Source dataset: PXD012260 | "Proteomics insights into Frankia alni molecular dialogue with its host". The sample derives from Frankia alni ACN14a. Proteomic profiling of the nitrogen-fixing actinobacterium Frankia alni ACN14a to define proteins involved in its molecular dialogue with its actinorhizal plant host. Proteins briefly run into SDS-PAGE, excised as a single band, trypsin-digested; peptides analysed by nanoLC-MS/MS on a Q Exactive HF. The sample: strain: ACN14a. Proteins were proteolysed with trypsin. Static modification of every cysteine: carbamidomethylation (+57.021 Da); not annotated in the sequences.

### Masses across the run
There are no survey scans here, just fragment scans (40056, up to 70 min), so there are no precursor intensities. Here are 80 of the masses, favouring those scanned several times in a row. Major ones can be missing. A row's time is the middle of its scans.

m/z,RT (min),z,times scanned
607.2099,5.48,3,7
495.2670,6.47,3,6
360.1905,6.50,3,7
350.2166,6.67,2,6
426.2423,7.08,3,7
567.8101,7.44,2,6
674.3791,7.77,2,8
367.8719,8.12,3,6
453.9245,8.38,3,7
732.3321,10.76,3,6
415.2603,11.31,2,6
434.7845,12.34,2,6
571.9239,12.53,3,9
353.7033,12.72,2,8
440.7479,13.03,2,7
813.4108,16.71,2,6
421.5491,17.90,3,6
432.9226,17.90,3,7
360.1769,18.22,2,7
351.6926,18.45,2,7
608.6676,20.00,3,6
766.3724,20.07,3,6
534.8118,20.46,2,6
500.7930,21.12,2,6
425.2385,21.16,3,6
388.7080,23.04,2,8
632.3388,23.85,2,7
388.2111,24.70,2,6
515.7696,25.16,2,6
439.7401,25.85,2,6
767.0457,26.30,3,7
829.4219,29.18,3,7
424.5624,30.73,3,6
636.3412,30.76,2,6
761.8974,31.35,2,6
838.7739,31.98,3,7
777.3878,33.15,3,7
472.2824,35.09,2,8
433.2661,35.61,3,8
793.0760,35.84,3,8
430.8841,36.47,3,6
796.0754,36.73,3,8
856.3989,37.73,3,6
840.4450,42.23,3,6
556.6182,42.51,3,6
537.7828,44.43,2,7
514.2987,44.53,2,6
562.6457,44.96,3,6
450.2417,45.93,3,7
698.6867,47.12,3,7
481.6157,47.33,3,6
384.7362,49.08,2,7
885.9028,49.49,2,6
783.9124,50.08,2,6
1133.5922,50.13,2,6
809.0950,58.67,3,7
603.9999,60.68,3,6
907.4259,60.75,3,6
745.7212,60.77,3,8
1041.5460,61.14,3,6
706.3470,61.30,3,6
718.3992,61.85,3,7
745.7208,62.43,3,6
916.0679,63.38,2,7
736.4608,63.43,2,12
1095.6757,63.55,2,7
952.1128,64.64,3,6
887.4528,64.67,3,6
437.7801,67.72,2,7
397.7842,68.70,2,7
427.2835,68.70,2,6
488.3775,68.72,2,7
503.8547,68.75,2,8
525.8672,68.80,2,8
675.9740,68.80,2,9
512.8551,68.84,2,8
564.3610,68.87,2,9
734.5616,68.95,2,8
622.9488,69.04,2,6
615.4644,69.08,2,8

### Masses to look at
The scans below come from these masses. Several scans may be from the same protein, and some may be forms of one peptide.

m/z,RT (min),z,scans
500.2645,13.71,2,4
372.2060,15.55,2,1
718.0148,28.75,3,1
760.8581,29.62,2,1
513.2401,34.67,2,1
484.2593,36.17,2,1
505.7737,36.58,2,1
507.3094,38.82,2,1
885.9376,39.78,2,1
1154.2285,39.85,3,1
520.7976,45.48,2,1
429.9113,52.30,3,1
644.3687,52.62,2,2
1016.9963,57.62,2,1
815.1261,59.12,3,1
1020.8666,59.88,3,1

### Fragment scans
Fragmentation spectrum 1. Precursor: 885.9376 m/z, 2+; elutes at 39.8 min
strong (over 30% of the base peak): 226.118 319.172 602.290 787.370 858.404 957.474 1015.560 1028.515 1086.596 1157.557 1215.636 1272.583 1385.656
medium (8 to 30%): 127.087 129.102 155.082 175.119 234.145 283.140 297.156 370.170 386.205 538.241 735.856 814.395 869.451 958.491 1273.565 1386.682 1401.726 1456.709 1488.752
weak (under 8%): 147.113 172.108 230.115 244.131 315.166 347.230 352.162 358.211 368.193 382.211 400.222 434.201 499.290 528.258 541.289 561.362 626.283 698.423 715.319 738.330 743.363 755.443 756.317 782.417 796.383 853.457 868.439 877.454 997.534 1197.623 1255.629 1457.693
Proposed peptides: {"GVSAALDEAVAGQPADSGR": "99%"}
Annotated peaks:
858.404	y9+
787.370	y8+
602.290	y6+
1272.583	y13+
957.474	y10+
319.172	y3+
1028.515	y11+
226.118	b3-H2O+
1385.656	y14+
1157.557	y12+
175.119	y1+
283.140	internal GQP
129.102	a2+
386.205	b5+
297.156	b4-H2O+
814.395	b9+
1456.709	y15+
434.201	y4+
358.211	a5+
230.115	internal SAA
315.166	b4+
796.383	b9-H2O+
368.193	b5-H2O+
743.363	b8+
244.131	b3+
499.290	b6+

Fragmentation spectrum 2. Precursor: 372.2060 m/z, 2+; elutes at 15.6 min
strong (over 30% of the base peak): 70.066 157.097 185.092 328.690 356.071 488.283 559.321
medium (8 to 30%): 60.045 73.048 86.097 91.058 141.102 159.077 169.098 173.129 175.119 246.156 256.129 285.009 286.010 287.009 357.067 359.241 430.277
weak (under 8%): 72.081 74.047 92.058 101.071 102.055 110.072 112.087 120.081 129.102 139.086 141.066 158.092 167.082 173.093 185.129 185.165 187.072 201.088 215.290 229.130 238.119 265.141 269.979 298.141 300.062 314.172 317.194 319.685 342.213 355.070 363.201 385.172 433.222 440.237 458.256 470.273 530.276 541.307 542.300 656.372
Proposed peptides: {"SPAELAR": "99%"}
Annotated peaks:
559.321	y5+
70.066	imm P
328.690	y6++
157.097	a2+
488.283	y4+
185.092	b2+
175.119	y1+
359.241	y3+
141.102	internal PA-CO
169.098	internal PA
246.156	y2+
86.097	imm L/I
60.045	a1+
256.129	b3+
229.130	y2-NH3+
238.119	b3-H2O+
173.093	internal AE-CO
470.273	y4-H2O+
201.088	internal AE
656.372	y6+
319.685	y6-H2O++
158.092	y1-NH3+
298.141	internal PAE
541.307	y5-H2O+
102.055	imm E
342.213	y3-NH3+
314.172	internal AEL
167.082	b2-H2O+
112.087	imm R-NH3
363.201	precursor-H2O++
185.129	internal LA
385.172	b4+

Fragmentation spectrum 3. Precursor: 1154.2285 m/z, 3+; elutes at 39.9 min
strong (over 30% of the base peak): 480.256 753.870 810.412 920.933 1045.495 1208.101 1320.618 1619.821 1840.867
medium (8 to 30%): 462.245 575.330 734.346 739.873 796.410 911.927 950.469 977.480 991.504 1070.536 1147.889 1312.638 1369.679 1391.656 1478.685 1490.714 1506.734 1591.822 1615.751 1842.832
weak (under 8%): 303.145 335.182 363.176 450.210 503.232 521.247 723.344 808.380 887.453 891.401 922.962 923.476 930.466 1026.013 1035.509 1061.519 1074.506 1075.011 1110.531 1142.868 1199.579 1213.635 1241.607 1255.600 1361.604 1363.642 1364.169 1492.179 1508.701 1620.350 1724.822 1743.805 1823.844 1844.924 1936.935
Proposed peptides: {"YRGEVEPVDPVAGHIPGAHSAPTGDNLGADGTFR via the M+1 peak": "99%"}
Annotated peaks:
1045.495	b9+
920.933	y19++
1840.867	y19+
1320.618	y13+
1208.101	y25++
753.870	b14++
480.256	y4+
1619.821	b15+
810.412	b15++
950.469	y9+
1478.685	y15+
1369.679	b13+
1391.656	y14+
734.346	b6+
1591.822	a15+
575.330	internal PVAGHI
1506.734	b14+
1615.751	y16+
1070.536	b21++
1147.889	precursor-H2O+++
462.245	y4-H2O+
1312.638	b12+
977.480	y20++
1490.714	b30++
911.927	y19-H2O++
991.504	b19++
521.247	internal PGAHSA
1061.519	b21-H2O++
1255.600	b25++
1241.607	b11+
1823.844	y19-NH3+
1026.013	b20-H2O++
1075.011	y22++ isotope
922.962	b18++
930.466	b8+
1936.935	y20-NH3+
1199.579	y25-NH3++
808.380	y16++
723.344	y7+
1844.924	b18+
1074.506	y22++
1110.531	b22-NH3++
1743.805	y18+
450.210	internal PGAHS
887.453	b17++
363.176	internal PGAH
303.145	b2-NH3+

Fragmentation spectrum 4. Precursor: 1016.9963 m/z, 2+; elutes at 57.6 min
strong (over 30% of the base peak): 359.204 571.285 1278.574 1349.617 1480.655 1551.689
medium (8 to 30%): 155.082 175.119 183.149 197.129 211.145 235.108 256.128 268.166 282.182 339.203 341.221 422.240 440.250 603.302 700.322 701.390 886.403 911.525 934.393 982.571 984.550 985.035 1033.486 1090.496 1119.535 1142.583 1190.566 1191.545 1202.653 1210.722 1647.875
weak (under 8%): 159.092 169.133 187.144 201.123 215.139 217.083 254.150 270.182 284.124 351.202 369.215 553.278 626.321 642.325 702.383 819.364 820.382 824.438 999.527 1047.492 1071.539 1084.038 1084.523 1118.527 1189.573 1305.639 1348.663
Proposed peptides: {"ITGPLAMASTGFWEPDPSR": "99%"}
Annotated peaks:
359.204	y3+
1480.655	y13+
1349.617	y12+
1278.574	y11+
571.285	y5+
1551.689	y14+
1090.496	y9+
175.119	y1+
1191.545	y10+
886.403	y7+
183.149	internal PL-CO
700.322	y6+
211.145	internal PL
339.203	internal GPLA
282.182	internal PLA
268.166	internal GPL
1033.486	y8+
155.082	internal GP
197.129	b2-H2O+
256.128	internal TGP
341.221	a4+
369.215	b4+
215.139	b2+
159.092	imm W
553.278	y5-H2O+
824.438	b9-H2O+
351.202	b4-H2O+
254.150	b3-H2O+
187.144	a2+

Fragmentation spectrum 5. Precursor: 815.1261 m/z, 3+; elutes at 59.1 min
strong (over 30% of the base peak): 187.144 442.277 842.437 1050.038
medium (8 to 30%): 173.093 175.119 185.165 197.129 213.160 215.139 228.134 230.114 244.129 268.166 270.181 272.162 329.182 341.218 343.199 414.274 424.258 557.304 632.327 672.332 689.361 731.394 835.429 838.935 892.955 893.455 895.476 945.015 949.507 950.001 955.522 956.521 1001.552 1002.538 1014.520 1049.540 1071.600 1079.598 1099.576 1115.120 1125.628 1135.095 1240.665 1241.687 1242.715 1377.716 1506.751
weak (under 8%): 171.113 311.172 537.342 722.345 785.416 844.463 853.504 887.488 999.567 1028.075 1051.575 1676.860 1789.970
Proposed peptides: {"LTAGVLVLGLEHDGLLGLDDPVAR": "99%"}
Annotated peaks:
442.277	y4+
842.437	y8+
187.144	a2+
197.129	b2-H2O+
1001.552	b20++
557.304	y5+
215.139	b2+
895.476	y17++
1125.628	y11+
838.935	y16++
956.521	y9+ isotope
175.119	y1+
955.522	y9+
945.015	y18++
1240.665	y12+
173.093	internal TA
1377.716	y13+
343.199	b4+
1115.120	y22++
424.258	b5-H2O+
672.332	y6+
213.160	internal VL
228.134	internal AGV
329.182	internal TAGV
185.165	internal VL-CO
689.361	y13++
268.166	b3-H2O+
341.218	internal AGVL
1079.598	y21++
270.181	internal GVL
1506.751	y14+
230.114	internal TAG
1676.860	y16+
785.416	y7+
1051.575	y10-NH3+
171.113	internal LG
537.342	b6-H2O+

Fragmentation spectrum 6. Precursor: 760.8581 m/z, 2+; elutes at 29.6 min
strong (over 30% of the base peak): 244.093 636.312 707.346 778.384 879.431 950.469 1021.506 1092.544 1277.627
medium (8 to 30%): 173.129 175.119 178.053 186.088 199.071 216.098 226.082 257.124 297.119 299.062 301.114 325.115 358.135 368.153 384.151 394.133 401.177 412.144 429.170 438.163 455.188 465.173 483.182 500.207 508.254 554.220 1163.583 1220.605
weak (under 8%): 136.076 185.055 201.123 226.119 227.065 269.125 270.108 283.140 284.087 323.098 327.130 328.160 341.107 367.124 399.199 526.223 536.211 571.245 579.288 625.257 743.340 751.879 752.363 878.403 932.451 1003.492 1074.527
Proposed peptides: {"NEGGAAAATAAGAGFER": "99%"}
Annotated peaks:
950.469	y10+
1021.506	y11+
879.431	y9+
1092.544	y12+
244.093	b2+
1277.627	y15+
778.384	y8+
707.346	y7+
636.312	y6+
175.119	y1+
216.098	a2+
1163.583	y13+
412.144	b5-NH3+
1220.605	y14+
554.220	b7-NH3+
483.182	b6-NH3+
226.082	b2-H2O+
301.114	b3+
358.135	b4+
508.254	y4+
429.170	b5+
257.124	internal GGAA
186.088	internal GGA
401.177	a5+
500.207	b6+
341.107	b4-NH3+
579.288	y5+
571.245	b7+
932.451	y10-H2O+
227.065	b2-NH3+
625.257	b8-NH3+
743.340	b9+
1003.492	y11-H2O+
1074.527	y12-H2O+
284.087	b3-NH3+

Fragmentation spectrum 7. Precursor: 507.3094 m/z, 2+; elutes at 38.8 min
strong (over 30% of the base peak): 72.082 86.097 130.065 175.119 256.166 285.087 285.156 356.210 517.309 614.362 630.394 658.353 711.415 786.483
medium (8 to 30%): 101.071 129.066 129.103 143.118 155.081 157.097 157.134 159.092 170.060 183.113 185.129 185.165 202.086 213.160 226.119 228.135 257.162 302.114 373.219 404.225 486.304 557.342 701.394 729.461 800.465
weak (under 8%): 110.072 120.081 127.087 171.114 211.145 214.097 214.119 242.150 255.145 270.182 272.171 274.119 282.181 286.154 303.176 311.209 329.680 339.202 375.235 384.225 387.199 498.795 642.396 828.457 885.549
Proposed peptides: {"GAVGVLLTQR": "99%"}
Annotated peaks:
72.082	imm V
630.394	y5+
786.483	y7+
86.097	imm L/I
517.309	y4+
285.156	b4+
175.119	y1+
256.166	internal VGV
404.225	y3+
185.165	internal VL-CO
729.461	y6+
257.162	a4+
213.160	internal VL
143.118	internal AV-CO
228.135	b3+
101.071	a2+
129.066	b2+
129.103	internal VG-CO
157.097	internal VG
384.225	b5+
303.176	y2+
498.795	precursor-NH3++
885.549	y8+
286.154	y2-NH3+
270.182	internal GVL
387.199	y3-NH3+
171.114	internal AV
Another precursor seems to contribute: WDPGAITPR/2 at m/z 506.76, with y2+ 272.171, b2+ 302.114, y3+ 373.219, y4+ 486.304, y5+ 557.342, y6+ 614.362, y7+ 711.415

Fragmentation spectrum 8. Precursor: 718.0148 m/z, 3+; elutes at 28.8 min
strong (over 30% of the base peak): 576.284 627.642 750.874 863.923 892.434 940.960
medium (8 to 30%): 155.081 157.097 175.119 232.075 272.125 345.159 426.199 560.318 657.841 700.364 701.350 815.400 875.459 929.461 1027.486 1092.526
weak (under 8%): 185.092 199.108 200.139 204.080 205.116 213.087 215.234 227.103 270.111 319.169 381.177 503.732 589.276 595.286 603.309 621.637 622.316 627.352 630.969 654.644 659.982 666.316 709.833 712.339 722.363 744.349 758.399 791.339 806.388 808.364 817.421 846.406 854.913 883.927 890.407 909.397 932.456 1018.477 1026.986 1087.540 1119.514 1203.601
Proposed peptides: {"VGDPGPEGEARPDSEVSLQGR": "99%"}
Annotated peaks:
627.642	y18+++
940.960	y18++
892.434	y17++
863.923	y16++
750.874	y14++
657.841	y12++
815.400	y15++
272.125	b3+
875.459	y8+
155.081	internal PG
175.119	y1+
157.097	b2+
1027.486	y20++ isotope
560.318	y5+
426.199	b5+
1087.540	y10+
806.388	y15-H2O++
185.092	internal DP-CO
1026.986	y20++
213.087	internal DP
722.363	y13++
1018.477	y20-NH3++
381.177	internal PGPE
909.397	b10+
883.927	y17-NH3++
712.339	precursor-NH3+++
270.111	internal GDP
199.108	internal PE-CO
854.913	y16-H2O++
227.103	internal PE
Another precursor seems to contribute: CALYGKDPNWGR/2 at m/z 718.84, with b2+ 232.075, b3+ 345.159, b7+ 808.364, y8+ 929.461, y9+ 1092.526

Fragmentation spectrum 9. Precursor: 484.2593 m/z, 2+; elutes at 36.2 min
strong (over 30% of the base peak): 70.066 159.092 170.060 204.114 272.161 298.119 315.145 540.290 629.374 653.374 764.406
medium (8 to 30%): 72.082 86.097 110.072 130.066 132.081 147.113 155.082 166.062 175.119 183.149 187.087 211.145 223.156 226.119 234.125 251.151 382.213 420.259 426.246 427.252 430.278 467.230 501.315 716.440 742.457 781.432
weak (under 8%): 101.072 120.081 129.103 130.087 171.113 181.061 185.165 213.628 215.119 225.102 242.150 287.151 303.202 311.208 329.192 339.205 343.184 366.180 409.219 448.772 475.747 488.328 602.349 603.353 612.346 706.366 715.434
Proposed peptides: {"WQLGGPPGR": "99%"}
Annotated peaks:
159.092	imm W
653.374	y7+
540.290	y6+
298.119	b2-NH3+
70.066	imm P
315.145	b2+
764.406	y8-NH3+
86.097	imm L/I
175.119	y1+
155.082	internal GP
426.246	y4+
781.432	y8+
287.151	a2+
409.219	y4-NH3+
475.747	precursor-NH3++
213.628	y4++
101.072	imm Q
329.192	y3+
242.150	internal QL
171.113	internal LG

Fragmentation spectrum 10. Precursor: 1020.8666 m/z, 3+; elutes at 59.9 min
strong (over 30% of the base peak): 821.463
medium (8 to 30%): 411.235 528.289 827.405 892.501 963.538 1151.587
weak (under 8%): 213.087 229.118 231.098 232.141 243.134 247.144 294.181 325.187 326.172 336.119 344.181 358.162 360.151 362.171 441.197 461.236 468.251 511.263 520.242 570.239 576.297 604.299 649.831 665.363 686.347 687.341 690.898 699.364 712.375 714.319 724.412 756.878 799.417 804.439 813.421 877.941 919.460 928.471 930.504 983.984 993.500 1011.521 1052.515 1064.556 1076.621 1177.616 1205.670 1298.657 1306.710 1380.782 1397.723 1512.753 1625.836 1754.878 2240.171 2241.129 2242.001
Proposed peptides: {"DGYLAGHIPGAVFVDLETELAAPPVPAQGR": "99%"}
Annotated peaks:
821.463	y8+
892.501	y9+
528.289	y5+
411.235	y8++
827.405	b8+
963.538	y10+
1151.587	b12+
1397.723	b14+
756.878	b15++
1052.515	b11+
1512.753	b15+
1298.657	b13+
724.412	y7+
1076.621	y11+
649.831	b13++
362.171	internal FVD
714.319	b7+
804.439	y8-NH3+
576.297	b12++
294.181	internal PPV
699.364	b14++
919.460	b18-H2O++
983.984	b19-H2O++
813.421	b16++
928.471	b18++
1754.878	b17+
1625.836	b16+
877.941	b17++
336.119	b3+
1306.710	y13+
231.098	internal ET
358.162	internal DLE
344.181	internal LET
213.087	internal ET-H2O
229.118	internal DL
243.134	internal LE
511.263	y5-NH3+
232.141	y2+
1205.670	y12+
326.172	internal LET-H2O
325.187	internal PGAV
247.144	internal VF
520.242	b5+

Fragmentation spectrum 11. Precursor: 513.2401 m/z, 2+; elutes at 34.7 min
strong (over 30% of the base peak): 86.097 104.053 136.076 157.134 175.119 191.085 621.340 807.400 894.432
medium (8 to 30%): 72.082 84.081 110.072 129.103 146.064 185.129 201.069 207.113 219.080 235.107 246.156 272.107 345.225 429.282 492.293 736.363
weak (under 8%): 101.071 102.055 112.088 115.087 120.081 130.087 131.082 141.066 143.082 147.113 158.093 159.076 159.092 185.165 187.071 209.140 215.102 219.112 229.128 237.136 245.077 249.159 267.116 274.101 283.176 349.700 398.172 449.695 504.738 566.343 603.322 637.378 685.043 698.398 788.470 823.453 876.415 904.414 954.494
Proposed peptides: {"MSADEFVAR": "99%"}
Annotated peaks:
104.053	imm M
894.432	y8+
191.085	a2+
807.400	y7+
175.119	y1+
621.340	y5+
736.363	y6+
219.080	b2+
492.293	y4+
72.082	imm V
201.069	b2-H2O+
272.107	b3-H2O+
345.225	y3+
246.156	y2+
131.082	internal SA-CO
159.076	internal SA
120.081	imm F
274.101	internal SAD
158.093	y1-NH3+
245.077	internal DE
876.415	y8-H2O+
112.088	imm R-NH3
141.066	internal SA-H2O
229.128	y2-NH3+
187.071	internal AD
603.322	y5-H2O+
102.055	imm E

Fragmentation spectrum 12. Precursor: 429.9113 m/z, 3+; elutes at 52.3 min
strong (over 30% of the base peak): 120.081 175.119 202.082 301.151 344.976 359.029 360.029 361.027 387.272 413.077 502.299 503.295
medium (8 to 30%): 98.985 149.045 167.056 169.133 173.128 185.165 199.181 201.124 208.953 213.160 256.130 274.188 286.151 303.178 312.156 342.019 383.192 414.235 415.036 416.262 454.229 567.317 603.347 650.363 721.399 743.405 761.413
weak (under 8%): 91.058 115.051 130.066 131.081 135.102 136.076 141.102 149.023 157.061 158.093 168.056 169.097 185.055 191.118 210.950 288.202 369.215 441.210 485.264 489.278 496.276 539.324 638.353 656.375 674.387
Proposed peptides: {"SNVLISATDLVR": "90%"}
Annotated peaks:
175.119	y1+
202.082	b2+
502.299	y4+
387.272	y3+
301.151	b3+
603.347	y5+
743.405	y7-H2O+
761.413	y7+
274.188	y2+
414.235	b4+
674.387	y6+
656.375	y6-H2O+
185.055	b2-NH3+
158.093	y1-NH3+
Another precursor seems to contribute: APVDAIAFSLQR/3 at m/z 429.91, with b2+ 169.097, y2+ 303.178, b4+ 383.192, y3+ 416.262, b5+ 454.229, y4+ 503.295, b6+ 567.317, b7+ 638.353, y5+ 650.363, y6+ 721.399

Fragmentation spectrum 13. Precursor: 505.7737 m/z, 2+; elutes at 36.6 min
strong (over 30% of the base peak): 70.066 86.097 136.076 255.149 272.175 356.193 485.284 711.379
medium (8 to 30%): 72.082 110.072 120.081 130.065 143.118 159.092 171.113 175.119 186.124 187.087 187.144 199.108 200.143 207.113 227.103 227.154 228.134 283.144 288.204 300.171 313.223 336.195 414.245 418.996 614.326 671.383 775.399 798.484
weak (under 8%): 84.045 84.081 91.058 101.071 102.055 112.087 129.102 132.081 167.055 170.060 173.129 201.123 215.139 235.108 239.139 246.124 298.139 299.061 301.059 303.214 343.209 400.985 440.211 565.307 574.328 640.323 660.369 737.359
Proposed peptides: {"WLPEAAAPR": "99%"}
Annotated peaks:
711.379	y7+
272.175	y2+
356.193	y7++
86.097	imm L/I
485.284	y5+
70.066	imm P
255.149	y2-NH3+
175.119	y1+
614.326	y6+
227.103	internal PE
199.108	internal PE-CO
159.092	imm W
414.245	y4+
300.171	b2+
298.139	internal PEA
84.045	imm E-H2O
343.209	y3+
440.211	internal PEAAA
102.055	imm E
112.087	imm R-NH3

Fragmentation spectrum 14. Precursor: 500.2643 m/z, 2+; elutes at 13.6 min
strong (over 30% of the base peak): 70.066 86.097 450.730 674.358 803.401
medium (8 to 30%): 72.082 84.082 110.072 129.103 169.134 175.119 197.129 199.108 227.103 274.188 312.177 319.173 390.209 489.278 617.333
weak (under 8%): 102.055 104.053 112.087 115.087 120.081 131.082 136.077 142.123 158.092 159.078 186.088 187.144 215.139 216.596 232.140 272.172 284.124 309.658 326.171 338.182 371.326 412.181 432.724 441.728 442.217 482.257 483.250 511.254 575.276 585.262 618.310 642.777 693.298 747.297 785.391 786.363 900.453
Proposed peptides: {"VPEGQVASGR": "99%"}
Annotated peaks:
450.730	y9++
674.358	y7+
70.066	imm P
803.401	y8+
227.103	internal PE
72.082	imm V
390.209	y4+
175.119	y1+
199.108	internal PE-CO
489.278	y5+
169.134	a2+
197.129	b2+
617.333	y6+
319.173	y3+
900.453	y9+
284.124	internal PEG
412.181	internal PEGQ
441.728	y9-H2O++
112.087	imm R-NH3
442.217	y9-NH3++
158.092	y1-NH3+
785.391	y8-H2O+
186.088	internal GQ
232.140	y2+
159.078	internal AS
102.055	imm E
511.254	b5+
131.082	internal AS-CO
326.171	b3+

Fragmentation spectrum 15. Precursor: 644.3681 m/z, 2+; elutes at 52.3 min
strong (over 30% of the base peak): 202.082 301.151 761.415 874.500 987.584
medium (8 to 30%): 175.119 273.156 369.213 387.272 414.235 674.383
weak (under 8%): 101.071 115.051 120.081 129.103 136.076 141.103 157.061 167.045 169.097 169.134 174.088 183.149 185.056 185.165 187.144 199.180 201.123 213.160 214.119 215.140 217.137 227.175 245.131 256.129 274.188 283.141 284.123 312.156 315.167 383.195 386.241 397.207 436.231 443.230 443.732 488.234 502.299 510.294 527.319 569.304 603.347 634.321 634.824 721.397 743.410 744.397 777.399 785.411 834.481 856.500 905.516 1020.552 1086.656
The same neutral mass as scan 12, at another charge and at about the same time. Shared peaks include that scan's b4+, y1+, y2+, y3+, y4+, y5+, y6+ and y7+.
Proposed peptides: {"SNVLISATDLVR": "99%"}
Annotated peaks:
202.082	b2+
761.415	y7+
301.151	b3+
874.500	y8+
987.584	y9+
414.235	b4+
175.119	y1+
674.383	y6+
387.272	y3+
273.156	a3+
603.347	y5+
1086.656	y10+
213.160	internal VL
185.056	b2-NH3+
185.165	internal VL-CO
386.241	a4+
201.123	internal IS
397.207	b4-NH3+
502.299	y4+
174.088	a2+
199.180	internal LI-CO
284.123	b3-NH3+
743.410	y7-H2O+
274.188	y2+
283.141	b3-H2O+
214.119	internal NV
227.175	internal LI
510.294	b5-NH3+
527.319	b5+
Another precursor seems to contribute: APVDAIAFSLQR/2 at m/z 644.36, with b2+ 169.097, b4+ 383.195, y6+ 721.397, y7+ 834.481, y8+ 905.516, y9+ 1020.552

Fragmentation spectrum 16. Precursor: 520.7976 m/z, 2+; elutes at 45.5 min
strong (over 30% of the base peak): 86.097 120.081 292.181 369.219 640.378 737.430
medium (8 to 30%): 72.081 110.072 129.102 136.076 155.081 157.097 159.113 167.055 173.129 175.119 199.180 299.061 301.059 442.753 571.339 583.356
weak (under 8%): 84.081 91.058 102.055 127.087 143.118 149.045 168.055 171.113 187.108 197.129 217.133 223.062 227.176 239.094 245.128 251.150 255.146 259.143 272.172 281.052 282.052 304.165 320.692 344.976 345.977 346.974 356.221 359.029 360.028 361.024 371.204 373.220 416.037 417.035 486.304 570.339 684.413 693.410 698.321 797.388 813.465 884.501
Proposed peptides: {"GVFPGPLTPR": "99%"}
Annotated peaks:
120.081	imm F
737.430	y7+
369.219	y7++
640.378	y6+
292.181	y5++
86.097	imm L/I
72.081	imm V
583.356	y5+
129.102	a2+
155.081	internal PG
157.097	b2+
175.119	y1+
442.753	y8++
373.220	y3+
272.172	y2+
217.133	internal FP-CO
304.165	b3+
127.087	internal PG-CO
486.304	y4+
884.501	y8+
320.692	y6++
245.128	internal FP
255.146	y2-NH3+

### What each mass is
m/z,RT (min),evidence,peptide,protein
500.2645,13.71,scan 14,VPEGQVASGR,Penicillin-binding protein (Q0RT02)
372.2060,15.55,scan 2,SPAELAR,sseA
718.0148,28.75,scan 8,VGDPGPEGEARPDSEVSLQGR,"Transcriptional regulator, TETR family (Q0RTV8)"
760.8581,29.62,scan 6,NEGGAAAATAAGAGFER,Penicillin-binding protein (Q0RT02)
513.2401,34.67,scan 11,MSADEFVAR,Penicillin-binding protein (Q0RT02)
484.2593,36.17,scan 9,WQLGGPPGR,sseA
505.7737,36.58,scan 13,WLPEAAAPR,Penicillin-binding protein (Q0RT02)
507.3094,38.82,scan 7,GAVGVLLTQR,Penicillin-binding protein (Q0RT02)
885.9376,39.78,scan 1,GVSAALDEAVAGQPADSGR,"Transcriptional regulator, TETR family (Q0RTV8)"
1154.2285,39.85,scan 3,YRGEVEPVDPVAGHIPGAHSAPTGDNLGADGTFR via the M+1 peak,sseA
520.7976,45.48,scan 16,GVFPGPLTPR,Penicillin-binding protein (Q0RT02)
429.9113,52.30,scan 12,SNVLISATDLVR,sseA
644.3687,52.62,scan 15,SNVLISATDLVR,sseA
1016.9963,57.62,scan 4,ITGPLAMASTGFWEPDPSR,Penicillin-binding protein (Q0RT02)
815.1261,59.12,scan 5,LTAGVLVLGLEHDGLLGLDDPVAR,Penicillin-binding protein (Q0RT02)
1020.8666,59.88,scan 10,DGYLAGHIPGAVFVDLETELAAPPVPAQGR,sseA

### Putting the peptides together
- Scans 1 and 8: 2 peptides of Transcriptional regulator, TETR family (FRAAL0314, Q0RTV8). These scans cover residues 121-139 and 246-266 of its 273 residues.
- Scans 2, 3, 9, 10, 12 and 15: 5 peptides of 3-mercaptopyruvate sulfurtransferase (sseA, Q0REW6). These scans cover residues 2-13, 28-66 and 178-218 of its 280 residues.
- Scans 4, 5, 6, 7, 11, 13, 14 and 16: 8 peptides of Penicillin-binding protein (FRAAL0627, Q0RT02). These scans cover residues 4-20, 24-33, 78-110, 158-176, 219-237 and 362-371 of its 391 residues.